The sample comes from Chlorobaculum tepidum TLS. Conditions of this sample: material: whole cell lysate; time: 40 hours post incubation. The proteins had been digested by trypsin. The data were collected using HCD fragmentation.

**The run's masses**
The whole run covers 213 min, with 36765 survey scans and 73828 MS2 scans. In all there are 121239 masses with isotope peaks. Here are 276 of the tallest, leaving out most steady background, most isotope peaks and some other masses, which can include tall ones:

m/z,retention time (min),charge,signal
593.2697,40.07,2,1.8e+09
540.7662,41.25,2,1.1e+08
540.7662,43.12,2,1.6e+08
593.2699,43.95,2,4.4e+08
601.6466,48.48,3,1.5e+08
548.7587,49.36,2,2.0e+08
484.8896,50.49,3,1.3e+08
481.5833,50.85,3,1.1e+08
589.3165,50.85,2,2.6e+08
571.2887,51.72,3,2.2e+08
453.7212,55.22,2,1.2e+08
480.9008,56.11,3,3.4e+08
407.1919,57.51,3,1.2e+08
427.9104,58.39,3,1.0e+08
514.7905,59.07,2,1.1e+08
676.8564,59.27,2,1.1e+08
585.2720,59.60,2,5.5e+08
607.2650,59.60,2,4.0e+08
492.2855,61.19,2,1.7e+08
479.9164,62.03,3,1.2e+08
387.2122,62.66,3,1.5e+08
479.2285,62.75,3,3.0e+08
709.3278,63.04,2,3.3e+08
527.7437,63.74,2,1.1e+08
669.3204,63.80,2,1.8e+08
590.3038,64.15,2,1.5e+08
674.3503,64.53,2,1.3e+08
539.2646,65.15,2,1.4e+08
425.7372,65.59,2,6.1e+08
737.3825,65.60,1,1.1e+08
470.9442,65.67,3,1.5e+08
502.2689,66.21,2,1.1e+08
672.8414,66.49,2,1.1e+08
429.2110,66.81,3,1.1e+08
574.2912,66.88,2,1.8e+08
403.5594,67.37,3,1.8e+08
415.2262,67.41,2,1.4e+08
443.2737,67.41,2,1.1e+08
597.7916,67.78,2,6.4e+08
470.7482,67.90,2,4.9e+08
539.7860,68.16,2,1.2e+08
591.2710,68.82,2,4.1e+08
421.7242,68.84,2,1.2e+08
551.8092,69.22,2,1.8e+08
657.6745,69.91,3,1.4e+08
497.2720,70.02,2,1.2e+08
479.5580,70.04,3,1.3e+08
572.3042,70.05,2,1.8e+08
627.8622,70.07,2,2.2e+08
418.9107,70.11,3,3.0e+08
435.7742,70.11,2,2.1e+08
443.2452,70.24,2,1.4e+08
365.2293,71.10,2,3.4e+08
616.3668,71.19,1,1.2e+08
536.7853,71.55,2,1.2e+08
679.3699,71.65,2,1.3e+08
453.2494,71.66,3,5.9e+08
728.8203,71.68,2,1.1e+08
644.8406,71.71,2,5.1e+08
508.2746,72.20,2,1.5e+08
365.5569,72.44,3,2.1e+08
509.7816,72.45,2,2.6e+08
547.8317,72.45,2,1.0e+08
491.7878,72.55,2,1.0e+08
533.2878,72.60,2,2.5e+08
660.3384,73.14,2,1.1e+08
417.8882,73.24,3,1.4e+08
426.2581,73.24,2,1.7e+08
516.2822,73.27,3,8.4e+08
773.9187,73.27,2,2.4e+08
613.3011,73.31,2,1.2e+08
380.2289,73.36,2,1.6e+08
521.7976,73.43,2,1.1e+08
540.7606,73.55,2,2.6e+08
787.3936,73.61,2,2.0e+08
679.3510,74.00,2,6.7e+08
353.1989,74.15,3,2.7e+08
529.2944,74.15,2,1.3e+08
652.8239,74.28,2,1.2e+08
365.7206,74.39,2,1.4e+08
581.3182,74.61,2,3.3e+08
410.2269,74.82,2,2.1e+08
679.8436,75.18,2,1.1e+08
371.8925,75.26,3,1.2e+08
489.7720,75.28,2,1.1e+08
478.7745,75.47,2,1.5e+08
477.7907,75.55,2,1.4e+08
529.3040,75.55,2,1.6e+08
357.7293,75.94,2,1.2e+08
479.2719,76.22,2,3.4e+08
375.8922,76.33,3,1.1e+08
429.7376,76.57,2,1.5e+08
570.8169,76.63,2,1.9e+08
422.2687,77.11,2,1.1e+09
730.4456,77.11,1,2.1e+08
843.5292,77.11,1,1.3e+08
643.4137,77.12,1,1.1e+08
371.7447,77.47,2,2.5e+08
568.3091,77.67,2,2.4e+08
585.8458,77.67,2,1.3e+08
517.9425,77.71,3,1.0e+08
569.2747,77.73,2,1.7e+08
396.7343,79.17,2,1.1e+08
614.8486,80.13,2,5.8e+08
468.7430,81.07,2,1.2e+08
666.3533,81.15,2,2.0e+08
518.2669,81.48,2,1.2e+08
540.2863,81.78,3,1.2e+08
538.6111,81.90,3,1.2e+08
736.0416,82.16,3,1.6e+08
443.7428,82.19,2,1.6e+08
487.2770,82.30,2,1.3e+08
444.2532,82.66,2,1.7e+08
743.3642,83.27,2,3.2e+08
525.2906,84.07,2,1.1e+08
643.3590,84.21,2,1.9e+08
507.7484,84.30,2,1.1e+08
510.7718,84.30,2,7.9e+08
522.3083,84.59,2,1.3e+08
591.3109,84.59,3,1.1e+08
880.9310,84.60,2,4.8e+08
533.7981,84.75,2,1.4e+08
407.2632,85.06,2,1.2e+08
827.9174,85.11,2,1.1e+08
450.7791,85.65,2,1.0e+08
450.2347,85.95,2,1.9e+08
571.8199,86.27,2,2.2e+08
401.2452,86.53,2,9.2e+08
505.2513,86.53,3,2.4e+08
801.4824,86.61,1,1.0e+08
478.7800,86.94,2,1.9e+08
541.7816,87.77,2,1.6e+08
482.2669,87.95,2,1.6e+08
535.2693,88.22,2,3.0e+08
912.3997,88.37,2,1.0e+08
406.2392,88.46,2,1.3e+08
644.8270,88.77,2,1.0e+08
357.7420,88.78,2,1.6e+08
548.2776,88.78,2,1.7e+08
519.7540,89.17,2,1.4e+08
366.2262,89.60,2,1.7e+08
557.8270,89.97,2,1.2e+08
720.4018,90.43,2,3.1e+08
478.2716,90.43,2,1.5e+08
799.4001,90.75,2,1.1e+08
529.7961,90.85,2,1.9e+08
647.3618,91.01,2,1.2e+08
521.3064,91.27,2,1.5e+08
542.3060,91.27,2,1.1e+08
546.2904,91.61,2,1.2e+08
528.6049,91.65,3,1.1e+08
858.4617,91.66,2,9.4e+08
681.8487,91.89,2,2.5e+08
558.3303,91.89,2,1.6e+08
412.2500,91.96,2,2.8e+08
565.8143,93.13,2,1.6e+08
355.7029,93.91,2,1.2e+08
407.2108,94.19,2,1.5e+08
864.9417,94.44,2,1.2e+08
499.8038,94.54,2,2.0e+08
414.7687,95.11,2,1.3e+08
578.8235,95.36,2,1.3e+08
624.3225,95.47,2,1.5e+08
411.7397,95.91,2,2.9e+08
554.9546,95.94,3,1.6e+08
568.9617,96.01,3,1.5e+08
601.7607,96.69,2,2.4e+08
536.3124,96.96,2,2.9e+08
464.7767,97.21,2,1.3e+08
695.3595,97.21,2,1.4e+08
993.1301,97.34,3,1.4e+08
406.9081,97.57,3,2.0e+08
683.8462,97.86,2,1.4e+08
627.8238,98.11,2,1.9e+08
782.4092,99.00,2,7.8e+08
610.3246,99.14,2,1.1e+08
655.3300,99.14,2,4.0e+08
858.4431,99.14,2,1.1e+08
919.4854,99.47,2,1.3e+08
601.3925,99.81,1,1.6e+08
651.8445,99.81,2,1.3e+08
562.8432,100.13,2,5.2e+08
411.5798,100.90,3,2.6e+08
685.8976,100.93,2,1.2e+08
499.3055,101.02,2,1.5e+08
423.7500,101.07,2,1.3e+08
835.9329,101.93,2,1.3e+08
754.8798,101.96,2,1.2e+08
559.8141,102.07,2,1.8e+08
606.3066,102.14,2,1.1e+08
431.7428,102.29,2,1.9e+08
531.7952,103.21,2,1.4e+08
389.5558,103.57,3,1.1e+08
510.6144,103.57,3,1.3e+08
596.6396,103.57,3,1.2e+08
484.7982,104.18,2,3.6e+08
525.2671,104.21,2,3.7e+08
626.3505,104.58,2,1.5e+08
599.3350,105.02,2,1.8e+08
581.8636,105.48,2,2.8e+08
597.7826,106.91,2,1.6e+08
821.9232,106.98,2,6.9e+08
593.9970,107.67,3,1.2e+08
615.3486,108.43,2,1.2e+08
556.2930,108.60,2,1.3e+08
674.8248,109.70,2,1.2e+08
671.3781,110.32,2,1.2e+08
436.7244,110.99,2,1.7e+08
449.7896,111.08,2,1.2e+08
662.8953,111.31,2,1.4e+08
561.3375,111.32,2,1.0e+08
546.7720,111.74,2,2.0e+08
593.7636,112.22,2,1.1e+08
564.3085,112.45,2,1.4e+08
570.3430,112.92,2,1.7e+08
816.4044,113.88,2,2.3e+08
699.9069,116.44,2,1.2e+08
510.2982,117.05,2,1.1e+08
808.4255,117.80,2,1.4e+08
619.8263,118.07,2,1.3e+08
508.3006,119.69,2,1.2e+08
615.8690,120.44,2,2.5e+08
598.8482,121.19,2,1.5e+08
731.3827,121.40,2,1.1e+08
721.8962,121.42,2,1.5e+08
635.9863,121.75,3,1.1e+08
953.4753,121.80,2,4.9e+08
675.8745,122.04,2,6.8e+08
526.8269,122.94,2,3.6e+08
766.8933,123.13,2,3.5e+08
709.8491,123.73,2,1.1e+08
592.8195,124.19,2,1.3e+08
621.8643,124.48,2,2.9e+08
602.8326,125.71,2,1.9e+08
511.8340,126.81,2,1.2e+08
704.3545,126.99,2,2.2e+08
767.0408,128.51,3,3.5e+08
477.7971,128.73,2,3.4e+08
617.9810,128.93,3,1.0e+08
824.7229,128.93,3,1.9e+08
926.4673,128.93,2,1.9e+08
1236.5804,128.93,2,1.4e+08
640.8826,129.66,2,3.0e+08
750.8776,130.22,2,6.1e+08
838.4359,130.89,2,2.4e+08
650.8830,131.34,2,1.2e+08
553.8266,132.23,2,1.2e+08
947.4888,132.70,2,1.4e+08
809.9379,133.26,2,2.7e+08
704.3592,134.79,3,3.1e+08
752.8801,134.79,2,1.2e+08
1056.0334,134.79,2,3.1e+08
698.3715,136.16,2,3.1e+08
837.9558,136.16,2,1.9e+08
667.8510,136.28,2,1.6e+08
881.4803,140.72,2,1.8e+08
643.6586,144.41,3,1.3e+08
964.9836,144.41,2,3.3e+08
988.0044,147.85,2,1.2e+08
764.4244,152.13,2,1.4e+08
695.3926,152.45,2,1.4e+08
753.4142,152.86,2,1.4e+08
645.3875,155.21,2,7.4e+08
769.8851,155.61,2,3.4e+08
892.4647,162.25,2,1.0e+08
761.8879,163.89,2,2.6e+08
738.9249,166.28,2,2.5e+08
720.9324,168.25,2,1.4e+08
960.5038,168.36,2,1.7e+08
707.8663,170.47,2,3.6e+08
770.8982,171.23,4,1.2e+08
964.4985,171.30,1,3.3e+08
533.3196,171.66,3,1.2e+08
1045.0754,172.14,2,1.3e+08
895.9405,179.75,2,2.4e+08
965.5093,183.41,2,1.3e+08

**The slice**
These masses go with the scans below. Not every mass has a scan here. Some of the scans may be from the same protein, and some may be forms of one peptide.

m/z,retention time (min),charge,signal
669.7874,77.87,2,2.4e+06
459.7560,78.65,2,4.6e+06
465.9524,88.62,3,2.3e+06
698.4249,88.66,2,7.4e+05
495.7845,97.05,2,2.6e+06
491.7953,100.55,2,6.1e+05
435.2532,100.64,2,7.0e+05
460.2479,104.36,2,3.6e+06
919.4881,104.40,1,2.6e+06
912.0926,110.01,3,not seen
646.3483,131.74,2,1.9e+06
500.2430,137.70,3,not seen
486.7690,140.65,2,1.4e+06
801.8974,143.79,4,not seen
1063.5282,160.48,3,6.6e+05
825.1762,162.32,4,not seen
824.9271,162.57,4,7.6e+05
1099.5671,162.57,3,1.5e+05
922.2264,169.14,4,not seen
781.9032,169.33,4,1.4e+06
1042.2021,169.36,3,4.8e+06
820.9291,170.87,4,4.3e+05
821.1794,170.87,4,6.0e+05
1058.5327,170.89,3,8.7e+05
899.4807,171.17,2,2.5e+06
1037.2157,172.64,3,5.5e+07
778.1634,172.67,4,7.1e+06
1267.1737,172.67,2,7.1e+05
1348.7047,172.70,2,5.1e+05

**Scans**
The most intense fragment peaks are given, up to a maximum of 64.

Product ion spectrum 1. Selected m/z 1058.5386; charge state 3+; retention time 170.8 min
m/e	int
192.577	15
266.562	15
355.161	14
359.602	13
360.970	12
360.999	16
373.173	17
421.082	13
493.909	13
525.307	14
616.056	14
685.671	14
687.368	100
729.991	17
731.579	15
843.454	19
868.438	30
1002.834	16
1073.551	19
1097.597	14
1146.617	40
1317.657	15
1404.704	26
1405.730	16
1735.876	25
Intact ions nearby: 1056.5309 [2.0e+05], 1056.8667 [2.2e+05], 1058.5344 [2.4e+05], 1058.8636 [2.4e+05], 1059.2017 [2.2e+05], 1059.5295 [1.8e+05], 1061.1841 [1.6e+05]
Likeliest peptide: ATEAAMEALESPNIQLVSMITEGVPEKDAK via the M+1 peak (55%)
Source protein: Citrate lyase, subunit2 (CT1088, Q8KDG2), if the peptide is right
Assignments: 355.161 b4-H2O | 373.173 b4 | 687.368 y6 | 843.454 y8 | 1073.551 y10 | 1317.657 y12 | 1404.704 y13

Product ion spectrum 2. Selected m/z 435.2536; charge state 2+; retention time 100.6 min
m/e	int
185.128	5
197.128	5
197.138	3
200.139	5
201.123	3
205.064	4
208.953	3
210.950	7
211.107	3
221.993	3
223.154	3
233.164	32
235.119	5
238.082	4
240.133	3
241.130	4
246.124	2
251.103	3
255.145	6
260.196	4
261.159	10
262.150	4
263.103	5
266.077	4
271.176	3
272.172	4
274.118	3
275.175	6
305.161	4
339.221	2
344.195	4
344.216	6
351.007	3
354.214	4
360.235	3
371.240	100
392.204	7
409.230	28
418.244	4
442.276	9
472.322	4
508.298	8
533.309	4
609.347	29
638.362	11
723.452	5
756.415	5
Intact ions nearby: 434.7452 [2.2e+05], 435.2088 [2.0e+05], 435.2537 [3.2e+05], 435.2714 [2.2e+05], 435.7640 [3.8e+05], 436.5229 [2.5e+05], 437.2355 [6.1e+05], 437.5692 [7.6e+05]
Likeliest peptide: LFTVPHR (95%)
Source protein: Molybdenum ABC transporter, periplasmic molybdenum-binding protein (modA-2, Q8KC81)
Assignments: 233.164 a2 | 261.159 b2 | 344.195 b3-H2O | 392.204 y3-NH3 | 409.230 y3 | 508.298 y4 | 609.347 y5 | 756.415 y6

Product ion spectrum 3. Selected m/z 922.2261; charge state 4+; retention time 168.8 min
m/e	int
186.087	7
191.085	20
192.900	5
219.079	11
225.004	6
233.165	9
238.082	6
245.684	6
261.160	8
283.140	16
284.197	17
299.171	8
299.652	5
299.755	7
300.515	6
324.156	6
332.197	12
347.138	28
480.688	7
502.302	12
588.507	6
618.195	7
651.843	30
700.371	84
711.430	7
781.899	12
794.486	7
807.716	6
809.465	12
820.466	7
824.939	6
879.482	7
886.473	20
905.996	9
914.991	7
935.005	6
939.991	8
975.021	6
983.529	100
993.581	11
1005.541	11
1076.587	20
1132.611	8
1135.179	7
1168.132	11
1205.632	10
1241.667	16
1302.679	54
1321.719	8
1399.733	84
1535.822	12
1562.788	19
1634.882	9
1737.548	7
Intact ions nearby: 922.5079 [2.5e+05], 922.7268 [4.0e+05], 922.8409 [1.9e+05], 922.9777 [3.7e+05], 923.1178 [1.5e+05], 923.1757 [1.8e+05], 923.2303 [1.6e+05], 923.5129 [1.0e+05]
Likeliest peptide: M(+15.99)AQFDYLINRPLTVQAFVYPPEAGQQKEIFR (90%)
Source protein: Citrate lyase, subunit2 (CT1088, Q8KDG2)
Assignments: 186.087 int(GQ) | 191.085 a2 | 219.079 b2 | 233.165 int(IF-CO) | 261.160 int(IF) | 283.140 b3-CH4SO | 299.171 int(VQA) | 324.156 int(PPE) | 347.138 b3 | 651.843 y11++ | 700.371 y12++ | 781.899 y13++ | 820.466 y6 | 1005.541 y8 | 1076.587 y9 | 1205.632 y10 | 1302.679 y11 | 1399.733 y12 | 1562.788 y13

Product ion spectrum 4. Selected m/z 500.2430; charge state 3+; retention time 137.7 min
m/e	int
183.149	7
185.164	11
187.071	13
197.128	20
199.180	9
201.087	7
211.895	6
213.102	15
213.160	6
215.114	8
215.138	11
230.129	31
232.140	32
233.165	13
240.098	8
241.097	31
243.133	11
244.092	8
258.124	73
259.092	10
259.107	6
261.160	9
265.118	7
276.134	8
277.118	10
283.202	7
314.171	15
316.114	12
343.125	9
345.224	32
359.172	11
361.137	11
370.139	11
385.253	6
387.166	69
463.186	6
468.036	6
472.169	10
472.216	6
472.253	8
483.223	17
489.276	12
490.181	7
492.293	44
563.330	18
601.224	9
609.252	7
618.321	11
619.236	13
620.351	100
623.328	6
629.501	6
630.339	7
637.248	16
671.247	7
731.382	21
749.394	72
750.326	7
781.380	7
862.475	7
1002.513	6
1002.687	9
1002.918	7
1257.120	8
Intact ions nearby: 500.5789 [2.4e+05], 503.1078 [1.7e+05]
Likeliest peptide: SSGEEFIEGAFLGR (99%)
Source protein: Archease domain-containing protein (CT0594, Q8KET8)
Assignments: 187.071 int(GE) | 215.114 y2-NH3 | 215.138 int(IE-CO) | 232.140 y2 | 233.165 int(FI-CO) | 243.133 int(IE) | 259.092 int(EE) | 259.107 int(EF-H2O) | 261.160 int(FI) | 276.134 int(GAF) | 277.118 int(EF) | 316.114 int(GEE) | 343.125 b4-H2O | 345.224 y3 | 361.137 b4 | 463.186 int(GEEF) | 472.169 b5-H2O | 490.181 b5 | 492.293 y4 | 563.330 y5 | 609.252 a6 | 619.236 b6-H2O | 620.351 y6 | 637.248 b6 | 731.382 y7-H2O | 749.394 y7 | 750.326 b7 | 862.475 y8

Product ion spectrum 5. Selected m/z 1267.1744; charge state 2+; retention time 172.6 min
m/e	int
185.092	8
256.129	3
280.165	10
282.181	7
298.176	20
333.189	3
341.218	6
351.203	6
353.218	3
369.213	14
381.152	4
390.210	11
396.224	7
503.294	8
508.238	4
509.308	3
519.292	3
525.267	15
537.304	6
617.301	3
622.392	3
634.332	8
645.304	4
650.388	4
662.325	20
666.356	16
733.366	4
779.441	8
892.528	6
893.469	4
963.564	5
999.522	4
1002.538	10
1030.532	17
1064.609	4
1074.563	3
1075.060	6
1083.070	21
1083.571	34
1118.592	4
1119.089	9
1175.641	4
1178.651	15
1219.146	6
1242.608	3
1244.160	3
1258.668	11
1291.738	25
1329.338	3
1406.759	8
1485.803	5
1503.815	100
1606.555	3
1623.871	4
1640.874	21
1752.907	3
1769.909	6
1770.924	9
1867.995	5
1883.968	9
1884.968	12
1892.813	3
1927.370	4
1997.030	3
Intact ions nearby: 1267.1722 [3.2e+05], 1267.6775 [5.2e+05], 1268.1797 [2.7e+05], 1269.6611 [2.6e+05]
Likeliest peptide: PSLAPALNEHPDINTALIYLGASR (99%)
Source protein: Citrate lyase, subunit2 (CT1088, Q8KDG2)
Assignments: 185.092 b2 | 280.165 b3-H2O | 282.181 int(LAP) | 298.176 b3 | 333.189 y3 | 341.218 a4 | 351.203 b4-H2O | 353.218 int(LAPA) | 369.213 b4 | 381.152 int(NEH) | 390.210 y4 | 396.224 int(PALN) | 503.294 y5 | 509.308 a6 | 519.292 b6-H2O | 525.267 int(PALNE) | 537.304 b6 | 622.392 a7 | 650.388 b7 | 662.325 int(PALNEH) | 666.356 y6 | 779.441 y7 | 892.528 y8 | 893.469 b9 | 963.564 y9 | 1002.538 a10 | 1030.532 b10 | 1064.609 y10 | 1074.563 y20-NH3++ | 1075.060 y20-NH3++ M+1 | 1083.070 y20++ | 1083.571 y20++ M+1 | 1118.592 y21++ | 1119.089 y21++ M+1 | 1178.651 y11 | 1242.608 b12 | 1258.668 prec-NH3++ | 1291.738 y12 | 1406.759 y13 | 1485.803 y14-H2O | 1503.815 y14 | 1640.874 y15 | 1752.907 y16-NH3 | 1769.909 y16 | 1770.924 y16 M+1 | 1867.995 b18 | 1883.968 y17 | 1884.968 y17 M+1 | 1997.030 y18

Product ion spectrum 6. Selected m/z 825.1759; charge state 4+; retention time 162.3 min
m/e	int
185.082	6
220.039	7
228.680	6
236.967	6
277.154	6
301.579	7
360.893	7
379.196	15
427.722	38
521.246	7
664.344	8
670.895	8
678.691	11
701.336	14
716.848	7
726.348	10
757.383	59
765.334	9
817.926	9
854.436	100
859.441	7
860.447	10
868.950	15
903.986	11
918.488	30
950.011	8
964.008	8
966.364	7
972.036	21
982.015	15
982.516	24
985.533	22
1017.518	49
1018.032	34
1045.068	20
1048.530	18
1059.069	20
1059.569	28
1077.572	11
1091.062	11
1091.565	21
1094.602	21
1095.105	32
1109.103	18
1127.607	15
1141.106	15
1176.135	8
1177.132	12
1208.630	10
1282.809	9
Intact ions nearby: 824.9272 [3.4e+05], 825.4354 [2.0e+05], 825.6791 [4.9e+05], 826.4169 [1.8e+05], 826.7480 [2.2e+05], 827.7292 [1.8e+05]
Likeliest peptide: RM(+15.99)AQFDYLIN(+0.98)RPLTVQAFVYPPEAGQQK (75%)
Source protein: Citrate lyase, subunit2 (CT1088, Q8KDG2), if the peptide is right
Assignments: 277.154 int(YL) | 379.196 y7++ | 427.722 y8++ | 521.246 b8++ | 701.336 b6-CH4SO | 757.383 y7 | 765.334 b6 | 854.436 y8 | 860.447 b14-NH3++ | 868.950 b14++ | 918.488 b15++ | 982.516 b16++ | 1017.518 y9 | 1018.032 b17++ | 1091.565 b18++ | 1141.106 b19++ | 1177.132 y21-NH3++

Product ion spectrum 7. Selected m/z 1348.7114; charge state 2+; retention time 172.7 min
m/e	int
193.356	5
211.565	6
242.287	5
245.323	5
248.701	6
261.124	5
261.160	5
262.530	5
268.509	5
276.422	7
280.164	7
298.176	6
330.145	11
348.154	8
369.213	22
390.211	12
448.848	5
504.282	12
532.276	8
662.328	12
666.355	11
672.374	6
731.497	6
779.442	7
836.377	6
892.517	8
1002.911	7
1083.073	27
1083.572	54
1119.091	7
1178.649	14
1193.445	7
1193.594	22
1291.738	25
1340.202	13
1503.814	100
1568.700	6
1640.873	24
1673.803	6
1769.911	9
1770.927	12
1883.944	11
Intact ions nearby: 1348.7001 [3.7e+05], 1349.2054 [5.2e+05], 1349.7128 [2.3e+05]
Relative to scan 5, the neutral mass is about 163.07 Da heavier. The two peak together, so the shorter may have broken off the longer in the ion source. Recurring here: scan 5's y8, y11, y12, y14, y15, y16, y17 and y20++. Moved by the same mass: scan 5's b4 to 532.276 (b5 here), b10 to 1193.594 (b11 here).
Likeliest peptide: YPSLAPALNEHPDINTALIYLGASR (99%)
Source protein: Citrate lyase, subunit2 (CT1088, Q8KDG2)
Assignments: 261.124 b2 | 280.164 int(PSL-H2O) | 298.176 int(PSL) | 330.145 b3-H2O | 348.154 b3 | 369.213 int(PSLA) | 390.211 y4 | 504.282 a5 | 532.276 b5 | 662.328 int(PALNEH) | 666.355 y6 | 779.442 y7 | 892.517 y8 | 1083.073 y20++ | 1083.572 y20++ M+1 | 1178.649 y11 | 1193.594 b11 | 1291.738 y12 | 1340.202 prec-NH3++ | 1503.814 y14 | 1640.873 y15 | 1769.911 y16 | 1770.927 y16 M+1 | 1883.944 y17

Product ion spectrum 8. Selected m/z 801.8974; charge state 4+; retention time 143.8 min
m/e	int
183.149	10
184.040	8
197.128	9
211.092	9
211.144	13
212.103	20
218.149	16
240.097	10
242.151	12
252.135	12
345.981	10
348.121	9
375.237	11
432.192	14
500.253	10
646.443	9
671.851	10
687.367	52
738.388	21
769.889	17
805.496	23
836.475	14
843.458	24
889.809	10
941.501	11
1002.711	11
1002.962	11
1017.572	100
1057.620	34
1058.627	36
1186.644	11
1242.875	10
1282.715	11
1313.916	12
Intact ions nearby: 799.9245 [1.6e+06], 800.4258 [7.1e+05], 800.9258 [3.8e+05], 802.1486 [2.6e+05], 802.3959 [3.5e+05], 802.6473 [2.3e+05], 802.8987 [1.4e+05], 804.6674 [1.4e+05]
Likeliest peptide: ATEAAM(+15.99)EALESPNIQLVSM(+15.99)ITEGVPEKDAK (60%)
Source protein: Citrate lyase, subunit2 (CT1088, Q8KDG2), if the peptide is right
Assignments: 218.149 y2 | 687.367 y6 | 843.458 y8 | 1186.644 y11

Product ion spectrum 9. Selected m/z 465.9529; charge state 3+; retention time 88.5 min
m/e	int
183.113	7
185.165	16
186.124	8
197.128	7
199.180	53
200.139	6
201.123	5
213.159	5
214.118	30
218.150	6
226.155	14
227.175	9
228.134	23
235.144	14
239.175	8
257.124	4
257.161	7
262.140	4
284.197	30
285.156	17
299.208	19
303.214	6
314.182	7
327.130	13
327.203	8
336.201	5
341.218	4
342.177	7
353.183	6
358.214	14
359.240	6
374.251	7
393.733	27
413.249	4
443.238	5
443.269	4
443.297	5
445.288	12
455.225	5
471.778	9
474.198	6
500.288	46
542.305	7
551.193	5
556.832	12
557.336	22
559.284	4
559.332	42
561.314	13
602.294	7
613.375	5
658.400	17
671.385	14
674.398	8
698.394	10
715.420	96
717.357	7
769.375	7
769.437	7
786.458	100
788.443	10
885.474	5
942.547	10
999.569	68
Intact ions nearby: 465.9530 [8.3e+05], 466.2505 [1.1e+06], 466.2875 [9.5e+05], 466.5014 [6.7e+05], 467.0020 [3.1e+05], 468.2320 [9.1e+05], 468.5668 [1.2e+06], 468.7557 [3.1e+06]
Likeliest peptide: AVIIGGVAGVNAAKR (99%)
Source protein: Citrate lyase, subunit2 (CT1088, Q8KDG2)
Assignments: 185.165 int(VI-CO) | 186.124 int(VN-CO) | 199.180 int(II-CO) | 200.139 int(AK) | 213.159 int(VI) | 214.118 int(VN) | 227.175 int(II) | 228.134 int(IGG) | 257.124 int(NAA) | 284.197 b3 | 285.156 int(VNA) | 303.214 y2 | 327.203 int(IGGV) | 341.218 int(IIGG) | 342.177 int(AGVN) | 358.214 y7++ | 374.251 y3 | 393.733 y8++ | 443.269 y9++ | 445.288 y4 | 471.778 y10++ | 500.288 y11++ | 542.305 y5-NH3 | 556.832 y12++ | 559.332 y5 | 613.375 y13++ | 658.400 y6 | 698.394 y7-NH3 | 715.420 y7 | 769.437 y8-NH3 | 786.458 y8 | 942.547 y10 | 999.569 y11

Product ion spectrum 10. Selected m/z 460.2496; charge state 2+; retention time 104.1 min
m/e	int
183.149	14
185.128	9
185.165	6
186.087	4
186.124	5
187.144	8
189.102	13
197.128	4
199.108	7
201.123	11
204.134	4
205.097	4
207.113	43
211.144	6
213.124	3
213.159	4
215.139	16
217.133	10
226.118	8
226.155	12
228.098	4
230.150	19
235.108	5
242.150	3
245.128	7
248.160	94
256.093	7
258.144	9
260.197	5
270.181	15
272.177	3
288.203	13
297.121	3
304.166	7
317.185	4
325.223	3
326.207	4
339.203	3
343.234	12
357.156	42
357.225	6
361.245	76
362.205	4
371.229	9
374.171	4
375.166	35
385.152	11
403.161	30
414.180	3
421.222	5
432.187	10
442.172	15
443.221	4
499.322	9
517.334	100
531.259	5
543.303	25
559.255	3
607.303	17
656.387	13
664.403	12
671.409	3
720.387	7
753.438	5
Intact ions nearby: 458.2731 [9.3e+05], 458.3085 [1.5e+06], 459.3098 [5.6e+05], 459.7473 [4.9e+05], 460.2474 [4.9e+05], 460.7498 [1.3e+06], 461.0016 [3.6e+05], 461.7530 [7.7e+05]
Likeliest peptide: (-17.03)-QGSFGVLTK (95%)
Source protein: Citrate lyase, subunit2 (CT1088, Q8KDG2)
Assignments: 185.165 int(VL-CO) | 187.144 int(LT-CO) | 197.128 int(LT-H2O) | 205.097 int(FG) | 207.113 int(SF-CO) | 213.159 int(VL) | 215.139 int(LT) | 228.098 a3 | 230.150 y2-H2O | 235.108 int(SF) | 248.160 y2 | 256.093 b3 | 270.181 int(GVL) | 304.166 int(FGV) | 343.234 y3-H2O | 361.245 y3 | 371.229 int(GVLT) | 375.166 a4 | 385.152 b4-H2O | 403.161 b4 | 442.172 b5-H2O | 499.322 y5-H2O | 517.334 y5 | 531.259 a6 | 559.255 b6 | 664.403 y6

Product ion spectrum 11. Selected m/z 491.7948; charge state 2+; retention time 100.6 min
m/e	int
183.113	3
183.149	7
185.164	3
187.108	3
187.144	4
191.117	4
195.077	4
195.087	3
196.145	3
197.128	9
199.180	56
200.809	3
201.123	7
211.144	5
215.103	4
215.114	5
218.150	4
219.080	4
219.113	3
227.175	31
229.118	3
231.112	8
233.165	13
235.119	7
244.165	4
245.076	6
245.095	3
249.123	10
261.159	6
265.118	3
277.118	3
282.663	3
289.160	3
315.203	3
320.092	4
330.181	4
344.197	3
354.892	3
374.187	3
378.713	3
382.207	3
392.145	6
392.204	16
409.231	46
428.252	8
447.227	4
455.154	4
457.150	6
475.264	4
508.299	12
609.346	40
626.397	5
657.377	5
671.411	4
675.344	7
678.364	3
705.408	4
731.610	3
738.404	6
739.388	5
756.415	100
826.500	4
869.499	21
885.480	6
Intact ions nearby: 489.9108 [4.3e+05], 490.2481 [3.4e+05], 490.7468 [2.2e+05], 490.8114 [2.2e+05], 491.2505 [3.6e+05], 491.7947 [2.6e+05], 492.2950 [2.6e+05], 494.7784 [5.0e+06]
Relative to scan 2, this peptide measures about 113.08 Da heavier. The peaks in common include that scan's y3, y4, y5 and y6.
Likeliest peptide: ILFTVPHR (99%)
Source protein: Molybdenum ABC transporter, periplasmic molybdenum-binding protein (modA-2, Q8KC81)
Assignments: 183.113 int(TV-H2O) | 197.128 int(VP) | 199.180 a2 | 201.123 int(TV) | 227.175 b2 | 231.112 int(FT-H2O) | 233.165 int(LF-CO) | 235.119 int(PH) | 249.123 int(FT) | 261.159 int(LF) | 378.713 y6++ | 392.204 y3-NH3 | 409.231 y3 | 508.299 y4 | 609.346 y5 | 671.411 b6 | 738.404 y6-H2O | 739.388 y6-NH3 | 756.415 y6 | 869.499 y7

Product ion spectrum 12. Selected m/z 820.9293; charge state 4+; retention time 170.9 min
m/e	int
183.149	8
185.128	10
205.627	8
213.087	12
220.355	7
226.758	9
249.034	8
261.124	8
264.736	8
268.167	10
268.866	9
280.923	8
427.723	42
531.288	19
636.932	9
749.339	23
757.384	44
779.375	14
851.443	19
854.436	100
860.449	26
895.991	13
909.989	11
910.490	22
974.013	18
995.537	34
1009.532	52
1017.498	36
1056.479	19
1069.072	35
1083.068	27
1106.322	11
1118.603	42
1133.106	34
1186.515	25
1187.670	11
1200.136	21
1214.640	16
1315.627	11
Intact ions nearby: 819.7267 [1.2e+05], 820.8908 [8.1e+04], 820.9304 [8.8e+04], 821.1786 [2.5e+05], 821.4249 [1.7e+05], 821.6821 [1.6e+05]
Likeliest peptide: RMAQFDYLINRPLTVQAFVYPPEAGQQK (90%)
Source protein: Citrate lyase, subunit2 (CT1088, Q8KDG2)
Assignments: 261.124 int(YP) | 427.723 y8++ | 531.288 y5 | 749.339 b6 | 757.384 y7 | 851.443 b14-H2O++ | 854.436 y8 | 860.449 b14++ | 909.989 b15++ | 910.490 b15++ M+1 | 974.013 b16++ | 1009.532 b17++ | 1017.498 y9 | 1083.068 b18++

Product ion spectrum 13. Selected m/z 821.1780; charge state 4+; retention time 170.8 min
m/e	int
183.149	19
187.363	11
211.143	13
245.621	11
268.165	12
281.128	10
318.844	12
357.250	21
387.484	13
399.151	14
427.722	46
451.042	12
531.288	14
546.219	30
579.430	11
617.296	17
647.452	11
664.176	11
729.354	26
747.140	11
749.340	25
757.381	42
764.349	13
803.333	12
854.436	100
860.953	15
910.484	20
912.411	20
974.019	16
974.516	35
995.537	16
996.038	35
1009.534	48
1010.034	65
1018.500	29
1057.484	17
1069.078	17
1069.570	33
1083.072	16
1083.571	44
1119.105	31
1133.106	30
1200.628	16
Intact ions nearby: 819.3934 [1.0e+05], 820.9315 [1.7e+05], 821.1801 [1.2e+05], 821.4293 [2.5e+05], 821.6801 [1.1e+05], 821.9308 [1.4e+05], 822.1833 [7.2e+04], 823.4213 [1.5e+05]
Against scan 12, the neutral mass is about 0.99 Da heavier. Recurring here: scan 12's b6, y5, y7, y8 and y8++. Shifted by that mass, divided by the ion's charge: scan 12's b14++ to 860.953, b15++ to 910.484, b16++ to 974.516, b17++ to 1010.034, b18++ to 1083.571.
Likeliest peptide: RMAQFDYLIN(+0.98)RPLTVQAFVYPPEAGQQK (80%)
Source protein: Citrate lyase, subunit2 (CT1088, Q8KDG2), if the peptide is right
Assignments: 183.149 int(PL-CO) | 211.143 int(PL) | 427.722 y8++ | 531.288 y5 | 617.296 b5-NH3 | 749.340 b6 | 757.381 y7 | 854.436 y8 | 860.953 b14++ | 910.484 b15++ | 912.411 b7 | 974.516 b16++ | 1010.034 b17++ | 1083.571 b18++ | 1133.106 b19++

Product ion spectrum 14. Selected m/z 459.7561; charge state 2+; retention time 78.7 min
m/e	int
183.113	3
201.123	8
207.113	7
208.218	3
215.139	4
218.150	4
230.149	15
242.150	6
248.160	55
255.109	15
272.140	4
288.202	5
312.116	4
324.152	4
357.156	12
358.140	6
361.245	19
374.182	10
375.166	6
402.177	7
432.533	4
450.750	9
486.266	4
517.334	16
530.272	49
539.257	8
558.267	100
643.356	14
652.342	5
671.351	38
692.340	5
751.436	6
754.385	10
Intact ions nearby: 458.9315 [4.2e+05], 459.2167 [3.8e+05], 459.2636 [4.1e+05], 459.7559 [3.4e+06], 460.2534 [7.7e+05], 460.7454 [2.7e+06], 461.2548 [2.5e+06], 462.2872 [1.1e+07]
Likeliest peptide: QGS(-18.01)FGVLTK (30%)
Source protein: Citrate lyase, subunit2 (CT1088, Q8KDG2), if the peptide is right
Assignments: 215.139 int(LT) | 230.149 y2-H2O | 248.160 y2 | 255.109 b3 | 361.245 y3 | 374.182 a4 | 402.177 b4 | 450.750 prec-H2O++ | 517.334 y5 | 530.272 a6 | 558.267 b6 | 643.356 a7 | 671.351 b7 | 754.385 b8-H2O

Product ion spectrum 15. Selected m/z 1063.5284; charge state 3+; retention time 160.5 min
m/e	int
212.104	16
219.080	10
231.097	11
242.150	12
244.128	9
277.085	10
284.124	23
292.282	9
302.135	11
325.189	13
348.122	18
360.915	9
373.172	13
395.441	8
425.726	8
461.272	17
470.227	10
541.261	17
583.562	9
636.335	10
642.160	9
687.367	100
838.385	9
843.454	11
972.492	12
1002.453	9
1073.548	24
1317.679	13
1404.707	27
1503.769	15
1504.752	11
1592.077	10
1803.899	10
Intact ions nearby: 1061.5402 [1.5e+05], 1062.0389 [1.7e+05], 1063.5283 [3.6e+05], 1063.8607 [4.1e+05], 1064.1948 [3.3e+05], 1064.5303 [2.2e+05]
Likeliest peptide: ATEAAM(+15.99)EALESPNIQLVSMITEGVPEKDAK (90%)
Source protein: Citrate lyase, subunit2 (CT1088, Q8KDG2)
Assignments: 212.104 int(PN) | 219.080 int(AM(+15.99)) | 231.097 int(TE) | 242.150 int(IQ) | 244.128 int(KD) | 277.085 int(M(+15.99)E) | 284.124 b3-H2O | 302.135 b3 | 325.189 int(PNI) | 348.122 int(AM(+15.99)E) | 373.172 b4 | 461.272 y4 | 470.227 int(PEKD) | 541.261 int(PEKDA) | 687.367 y6 | 843.454 y8 | 972.492 y9 | 1073.548 y10 | 1317.679 y12 | 1404.707 y13 | 1503.769 y14

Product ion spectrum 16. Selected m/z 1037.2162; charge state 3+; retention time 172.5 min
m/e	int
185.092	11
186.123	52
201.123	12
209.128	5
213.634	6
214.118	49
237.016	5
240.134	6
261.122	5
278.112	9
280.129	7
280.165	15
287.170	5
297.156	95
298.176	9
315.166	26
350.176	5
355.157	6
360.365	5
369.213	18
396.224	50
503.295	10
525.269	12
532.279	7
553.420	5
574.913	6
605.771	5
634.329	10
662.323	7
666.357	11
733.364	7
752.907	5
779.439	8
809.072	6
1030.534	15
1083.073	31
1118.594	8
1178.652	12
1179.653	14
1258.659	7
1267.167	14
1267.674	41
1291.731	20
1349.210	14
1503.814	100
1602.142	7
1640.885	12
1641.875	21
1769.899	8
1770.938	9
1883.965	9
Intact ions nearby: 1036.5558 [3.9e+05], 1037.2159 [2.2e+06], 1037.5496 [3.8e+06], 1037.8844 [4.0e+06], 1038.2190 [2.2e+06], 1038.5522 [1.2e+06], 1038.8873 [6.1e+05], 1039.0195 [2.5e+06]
Compared with scan 7, the neutral mass is about 413.22 Da heavier. Shared peaks include scan 7's y7, y11, y12, y14, y15, y16, y17 and y20++.
Likeliest peptide: NVTVYPSLAPALNEHPDINTALIYLGASR (99%)
Source protein: Citrate lyase, subunit2 (CT1088, Q8KDG2)
Assignments: 185.092 int(PS) | 186.123 a2 | 201.123 int(VT) | 214.118 b2 | 240.134 int(APA) | 261.122 int(YP) | 280.165 int(PSL-H2O) | 287.170 a3 | 297.156 b3-H2O | 298.176 int(PSL) | 315.166 b3 | 369.213 int(PSLA) | 396.224 b4-H2O | 503.295 y5 | 525.269 int(PALNE) | 662.323 int(PALNEH) | 666.357 y6 | 779.439 y7 | 1083.073 y20++ | 1118.594 y21++ | 1178.652 y11 | 1179.653 y11 M+1 | 1258.659 y24-NH3++ | 1267.167 y24++ | 1291.731 y12 | 1503.814 y14 | 1640.885 y15 | 1641.875 y15 M+1 | 1769.899 y16 | 1883.965 y17

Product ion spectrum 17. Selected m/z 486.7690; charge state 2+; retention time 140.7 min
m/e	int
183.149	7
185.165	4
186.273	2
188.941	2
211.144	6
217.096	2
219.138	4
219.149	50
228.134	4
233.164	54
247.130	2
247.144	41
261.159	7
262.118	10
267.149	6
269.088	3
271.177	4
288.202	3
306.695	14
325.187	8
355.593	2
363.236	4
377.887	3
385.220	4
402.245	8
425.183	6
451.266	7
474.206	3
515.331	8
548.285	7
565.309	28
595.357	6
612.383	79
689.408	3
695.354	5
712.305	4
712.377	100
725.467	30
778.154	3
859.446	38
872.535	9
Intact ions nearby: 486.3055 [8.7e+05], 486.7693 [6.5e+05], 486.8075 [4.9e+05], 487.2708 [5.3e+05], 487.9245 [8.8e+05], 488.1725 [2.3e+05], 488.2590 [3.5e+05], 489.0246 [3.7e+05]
Likeliest peptide: LFFNYLR (99%)
Source protein: Molybdenum ABC transporter, periplasmic molybdenum-binding protein (modA-2, Q8KC81)
Assignments: 233.164 a2 | 261.159 b2 | 262.118 int(FN) | 271.177 y2-NH3 | 288.202 y2 | 425.183 int(FNY) | 451.266 y3 | 548.285 y4-NH3 | 565.309 y4 | 695.354 y5-NH3 | 712.377 y5 | 859.446 y6
Looks chimeric with: VFLPLNIR, charge 2, m/z 486.31; its peaks: 247.144 b2 | 402.245 y3 | 515.331 y4 | 612.383 y5 | 725.467 y6 | 872.535 y7

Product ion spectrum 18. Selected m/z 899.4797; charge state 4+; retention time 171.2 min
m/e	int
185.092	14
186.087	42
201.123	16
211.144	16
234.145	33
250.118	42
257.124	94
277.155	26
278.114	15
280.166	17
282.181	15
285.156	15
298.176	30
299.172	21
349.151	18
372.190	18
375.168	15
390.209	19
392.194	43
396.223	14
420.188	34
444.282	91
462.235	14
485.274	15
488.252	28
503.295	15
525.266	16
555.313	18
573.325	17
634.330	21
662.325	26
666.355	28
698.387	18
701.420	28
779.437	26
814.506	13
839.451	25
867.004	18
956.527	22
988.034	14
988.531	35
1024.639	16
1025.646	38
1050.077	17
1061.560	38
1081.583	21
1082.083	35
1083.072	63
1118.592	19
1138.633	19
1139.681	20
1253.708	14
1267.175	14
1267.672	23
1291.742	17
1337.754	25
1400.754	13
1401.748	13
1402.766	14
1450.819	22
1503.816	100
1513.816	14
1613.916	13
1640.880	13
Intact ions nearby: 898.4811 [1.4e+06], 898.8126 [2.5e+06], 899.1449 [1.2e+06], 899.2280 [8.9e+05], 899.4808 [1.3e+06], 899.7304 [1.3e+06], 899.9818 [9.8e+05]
Likeliest peptide: GGELKNVTVYPSLAPALNEHPDINTALIYLGASR via the M+1 peak (90%)
Source protein: Citrate lyase, subunit2 (CT1088, Q8KDG2)
Assignments: 280.166 int(PSL-H2O) | 282.181 int(LAP) | 298.176 int(PSL) | 299.172 int(ALN) | 390.209 y4 | 396.223 int(PALN) | 485.274 b5 | 503.295 y5 | 525.266 int(PALNE) | 662.325 int(PALNEH) | 666.355 y6 | 698.387 b7 | 779.437 y7 | 1061.560 b10 | 1083.072 y20++ | 1118.592 y21++ | 1267.175 y24++ | 1267.672 y24++ M+1 | 1291.742 y12 | 1503.816 y14 | 1640.880 y15

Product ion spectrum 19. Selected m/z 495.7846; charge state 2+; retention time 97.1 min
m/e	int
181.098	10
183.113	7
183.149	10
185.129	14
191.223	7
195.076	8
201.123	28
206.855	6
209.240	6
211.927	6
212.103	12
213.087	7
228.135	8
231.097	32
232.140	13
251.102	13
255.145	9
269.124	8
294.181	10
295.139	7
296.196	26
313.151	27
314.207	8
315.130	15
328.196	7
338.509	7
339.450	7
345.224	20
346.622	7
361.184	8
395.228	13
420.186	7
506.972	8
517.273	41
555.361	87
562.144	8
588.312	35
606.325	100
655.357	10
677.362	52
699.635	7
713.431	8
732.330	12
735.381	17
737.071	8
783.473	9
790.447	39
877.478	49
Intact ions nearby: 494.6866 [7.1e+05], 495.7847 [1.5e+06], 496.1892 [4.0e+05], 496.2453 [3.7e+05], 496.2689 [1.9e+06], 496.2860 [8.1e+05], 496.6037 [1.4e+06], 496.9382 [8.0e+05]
Likeliest peptide: LSLAPNTFK (99%)
Source protein: Membrane protein, putative (CT1549, Q8KC76)
Assignments: 183.113 b2-H2O | 185.129 int(LA) | 201.123 b2 | 212.103 int(PN) | 294.181 y2 | 295.139 int(PNT-H2O) | 296.196 b3-H2O | 313.151 int(PNT) | 314.207 b3 | 395.228 y3 | 588.312 y5-H2O | 606.325 y5 | 677.362 y6 | 790.447 y7 | 877.478 y8

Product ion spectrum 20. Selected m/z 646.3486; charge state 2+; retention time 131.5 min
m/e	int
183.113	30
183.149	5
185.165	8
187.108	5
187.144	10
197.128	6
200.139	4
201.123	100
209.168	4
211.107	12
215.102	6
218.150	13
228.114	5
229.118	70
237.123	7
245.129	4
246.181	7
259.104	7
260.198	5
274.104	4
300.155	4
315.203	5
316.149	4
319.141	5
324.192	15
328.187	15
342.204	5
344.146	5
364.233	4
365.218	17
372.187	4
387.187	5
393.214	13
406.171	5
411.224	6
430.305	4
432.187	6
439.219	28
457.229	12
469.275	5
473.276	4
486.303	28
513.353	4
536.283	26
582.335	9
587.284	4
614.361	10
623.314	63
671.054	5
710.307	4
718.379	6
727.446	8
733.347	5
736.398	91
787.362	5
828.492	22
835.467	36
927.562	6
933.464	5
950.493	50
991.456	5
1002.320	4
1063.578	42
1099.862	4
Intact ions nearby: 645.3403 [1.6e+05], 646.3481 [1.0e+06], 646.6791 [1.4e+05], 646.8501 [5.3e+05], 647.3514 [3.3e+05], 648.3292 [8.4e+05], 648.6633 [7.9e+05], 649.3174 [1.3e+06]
Likeliest peptide: EVLDVLSGNFAK (99%)
Source protein: Molybdenum ABC transporter, periplasmic molybdenum-binding protein (modA-2, Q8KC81)
Assignments: 187.108 int(DV-CO) | 200.139 y2-H2O | 201.123 a2 | 211.107 b2-H2O | 215.102 int(DV) | 218.150 y2 | 229.118 b2 | 259.104 int(SGN) | 319.141 int(GNF) | 324.192 b3-H2O | 328.187 int(VLD) | 342.204 b3 | 365.218 y3 | 372.187 int(LSGN) | 406.171 int(SGNF) | 439.219 b4-H2O | 457.229 b4 | 536.283 y5 | 623.314 y6 | 736.398 y7 | 835.467 y8 | 933.464 y9-NH3 | 950.493 y9 | 1063.578 y10

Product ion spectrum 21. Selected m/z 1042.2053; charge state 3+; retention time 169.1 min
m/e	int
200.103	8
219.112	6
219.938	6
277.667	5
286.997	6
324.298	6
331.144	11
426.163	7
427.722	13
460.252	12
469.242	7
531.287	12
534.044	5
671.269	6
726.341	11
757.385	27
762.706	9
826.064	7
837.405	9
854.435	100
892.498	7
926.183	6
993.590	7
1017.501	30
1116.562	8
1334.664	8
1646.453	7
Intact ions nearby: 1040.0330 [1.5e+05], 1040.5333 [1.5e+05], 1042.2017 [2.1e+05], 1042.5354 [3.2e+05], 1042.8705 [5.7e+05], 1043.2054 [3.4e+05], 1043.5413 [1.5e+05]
Relative to scan 12, the neutral mass is about 156.09 Da lighter. Recurring here: that scan's y5, y7, y8, y8++ and y9.
Likeliest peptide: MAQFDYLINRPLTVQAFVYPPEAGQQK (90%)
Source protein: Citrate lyase, subunit2 (CT1088, Q8KDG2)
Assignments: 200.103 int(AQ) | 219.112 int(AF) | 331.144 b3 | 426.163 int(FDY) | 427.722 y8++ | 460.252 y4 | 531.287 y5 | 757.385 y7 | 837.405 y8-NH3 | 854.435 y8 | 1017.501 y9 | 1116.562 y10 | 1334.664 y12

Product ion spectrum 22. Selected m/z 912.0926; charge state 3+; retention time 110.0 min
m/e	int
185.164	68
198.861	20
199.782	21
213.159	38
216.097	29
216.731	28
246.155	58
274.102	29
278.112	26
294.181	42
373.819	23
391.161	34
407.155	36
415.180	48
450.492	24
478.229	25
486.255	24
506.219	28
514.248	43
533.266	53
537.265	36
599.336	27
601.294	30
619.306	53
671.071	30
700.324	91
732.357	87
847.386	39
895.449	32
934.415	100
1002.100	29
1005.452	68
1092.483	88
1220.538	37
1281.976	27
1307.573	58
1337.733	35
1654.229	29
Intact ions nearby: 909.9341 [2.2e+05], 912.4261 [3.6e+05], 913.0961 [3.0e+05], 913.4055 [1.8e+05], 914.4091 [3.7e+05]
Likeliest peptide: VIEDGIVSIEDAGESQSASDAQSAEAR (90%)
Source protein: SHOCT domain-containing protein (CT0790, Q8KE99)
Assignments: 185.164 a2 | 213.159 b2 | 216.097 int(SQ) | 246.155 y2 | 274.102 int(GES) | 415.180 int(IEDG) | 486.255 a5 | 514.248 b5 | 533.266 y5 | 732.357 y7 | 847.386 y8 | 934.415 y9 | 1005.452 y10 | 1092.483 y11 | 1220.538 y12 | 1307.573 y13

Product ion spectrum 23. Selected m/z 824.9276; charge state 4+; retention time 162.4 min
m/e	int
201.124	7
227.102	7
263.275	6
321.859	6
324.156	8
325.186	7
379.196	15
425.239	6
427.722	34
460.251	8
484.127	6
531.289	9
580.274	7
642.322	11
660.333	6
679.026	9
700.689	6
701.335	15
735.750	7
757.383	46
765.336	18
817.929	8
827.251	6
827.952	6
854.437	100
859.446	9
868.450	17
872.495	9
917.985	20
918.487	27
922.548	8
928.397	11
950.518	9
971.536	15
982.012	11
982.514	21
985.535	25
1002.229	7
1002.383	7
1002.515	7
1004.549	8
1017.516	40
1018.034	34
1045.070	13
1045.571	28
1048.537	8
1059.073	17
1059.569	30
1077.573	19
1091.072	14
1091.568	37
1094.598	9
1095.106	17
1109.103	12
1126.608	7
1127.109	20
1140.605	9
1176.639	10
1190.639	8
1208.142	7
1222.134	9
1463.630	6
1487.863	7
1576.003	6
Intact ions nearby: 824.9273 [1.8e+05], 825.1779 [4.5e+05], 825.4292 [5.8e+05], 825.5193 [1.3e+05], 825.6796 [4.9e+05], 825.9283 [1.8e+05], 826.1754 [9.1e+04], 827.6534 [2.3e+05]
Relative to scan 12, this peptide measures about 15.99 Da heavier. Recurring here: that scan's y5, y7, y8 and y8++. Moved by the same mass, divided by the ion's charge: that scan's b6 to 765.336, b14++ to 868.450, b15++ to 917.985, b16++ to 982.012, b18++ to 1091.072.
Likeliest peptide: RM(+15.99)AQFDYLINRPLTVQAFVYPPEAGQQK (90%)
Source protein: Citrate lyase, subunit2 (CT1088, Q8KDG2)
Assignments: 201.124 int(TV) | 227.102 int(PE) | 324.156 int(PPE) | 379.196 y7++ | 427.722 y8++ | 460.251 y4 | 531.289 y5 | 580.274 int(PPEAGQ) | 642.322 y6-H2O | 660.333 y6 | 701.335 b6-CH4SO | 757.383 y7 | 765.336 b6 | 817.929 b13++ | 854.437 y8 | 859.446 b14-H2O++ | 868.450 b14++ | 917.985 b15++ | 918.487 b15++ M+1 | 928.397 b7 | 982.012 b16++ | 982.514 b16++ M+1 | 1091.072 b18++ | 1140.605 b19++ | 1176.639 y21-NH3++ | 1222.134 b20++

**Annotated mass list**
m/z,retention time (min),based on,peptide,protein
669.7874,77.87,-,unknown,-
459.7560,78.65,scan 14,QGS(-18.01)FGVLTK (only a guess),"Citrate lyase, subunit2 (Q8KDG2), if the peptide is right"
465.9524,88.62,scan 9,AVIIGGVAGVNAAKR,"Citrate lyase, subunit2 (Q8KDG2)"
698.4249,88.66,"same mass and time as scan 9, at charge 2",AVIIGGVAGVNAAKR,"Citrate lyase, subunit2 (Q8KDG2)"
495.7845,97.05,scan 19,LSLAPNTFK,"Membrane protein, putative (Q8KC76)"
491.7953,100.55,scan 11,ILFTVPHR,modA-2
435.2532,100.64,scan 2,LFTVPHR,modA-2
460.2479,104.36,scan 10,(-17.03)-QGSFGVLTK,"Citrate lyase, subunit2 (Q8KDG2)"
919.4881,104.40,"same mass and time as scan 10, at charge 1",(-17.03)-QGSFGVLTK,"Citrate lyase, subunit2 (Q8KDG2)"
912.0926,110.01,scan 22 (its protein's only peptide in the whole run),VIEDGIVSIEDAGESQSASDAQSAEAR,SHOCT domain-containing protein (Q8KE99) (rests on one peptide)
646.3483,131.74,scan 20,EVLDVLSGNFAK,modA-2
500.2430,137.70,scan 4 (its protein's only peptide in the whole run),SSGEEFIEGAFLGR,Archease domain-containing protein (Q8KET8) (rests on one peptide)
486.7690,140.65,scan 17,LFFNYLR,modA-2
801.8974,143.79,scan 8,ATEAAM(+15.99)EALESPNIQLVSM(+15.99)ITEGVPEKDAK (uncertain),"Citrate lyase, subunit2 (Q8KDG2), if the peptide is right"
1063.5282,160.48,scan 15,ATEAAM(+15.99)EALESPNIQLVSMITEGVPEKDAK,"Citrate lyase, subunit2 (Q8KDG2)"
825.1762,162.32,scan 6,RM(+15.99)AQFDYLIN(+0.98)RPLTVQAFVYPPEAGQQK (uncertain),"Citrate lyase, subunit2 (Q8KDG2), if the peptide is right"
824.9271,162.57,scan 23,RM(+15.99)AQFDYLINRPLTVQAFVYPPEAGQQK,"Citrate lyase, subunit2 (Q8KDG2)"
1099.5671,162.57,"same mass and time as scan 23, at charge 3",RM(+15.99)AQFDYLINRPLTVQAFVYPPEAGQQK,"Citrate lyase, subunit2 (Q8KDG2)"
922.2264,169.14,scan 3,M(+15.99)AQFDYLINRPLTVQAFVYPPEAGQQKEIFR,"Citrate lyase, subunit2 (Q8KDG2)"
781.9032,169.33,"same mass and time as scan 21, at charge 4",MAQFDYLINRPLTVQAFVYPPEAGQQK,"Citrate lyase, subunit2 (Q8KDG2)"
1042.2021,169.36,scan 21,MAQFDYLINRPLTVQAFVYPPEAGQQK,"Citrate lyase, subunit2 (Q8KDG2)"
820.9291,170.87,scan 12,RMAQFDYLINRPLTVQAFVYPPEAGQQK,"Citrate lyase, subunit2 (Q8KDG2)"
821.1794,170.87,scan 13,RMAQFDYLIN(+0.98)RPLTVQAFVYPPEAGQQK (uncertain),"Citrate lyase, subunit2 (Q8KDG2), if the peptide is right"
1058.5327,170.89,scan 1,ATEAAMEALESPNIQLVSMITEGVPEKDAK via the M+1 peak (uncertain),"Citrate lyase, subunit2 (Q8KDG2), if the peptide is right"
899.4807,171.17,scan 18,GGELKNVTVYPSLAPALNEHPDINTALIYLGASR via the M+1 peak,"Citrate lyase, subunit2 (Q8KDG2)"
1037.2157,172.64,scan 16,NVTVYPSLAPALNEHPDINTALIYLGASR,"Citrate lyase, subunit2 (Q8KDG2)"
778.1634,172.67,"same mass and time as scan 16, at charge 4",NVTVYPSLAPALNEHPDINTALIYLGASR,"Citrate lyase, subunit2 (Q8KDG2)"
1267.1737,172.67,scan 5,PSLAPALNEHPDINTALIYLGASR,"Citrate lyase, subunit2 (Q8KDG2)"
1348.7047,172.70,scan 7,YPSLAPALNEHPDINTALIYLGASR,"Citrate lyase, subunit2 (Q8KDG2)"

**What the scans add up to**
- Scans 2, 11, 17 and 20: 4 peptides of Molybdenum ABC transporter, periplasmic molybdenum-binding protein (modA-2, Q8KC81). These scans cover residues 36-47, 196-203 and 226-232 of its 248 residues.
- Scans 3, 5, 7, 9, 10, 12, 15, 16, 18, 21 and 23: 10 peptides of Citrate lyase, subunit2 (CT1088, Q8KDG2). These scans cover residues 11-120 and 167-175 of its 610 residues. Scans 1, 6, 8, 13 and 14 may belong here too.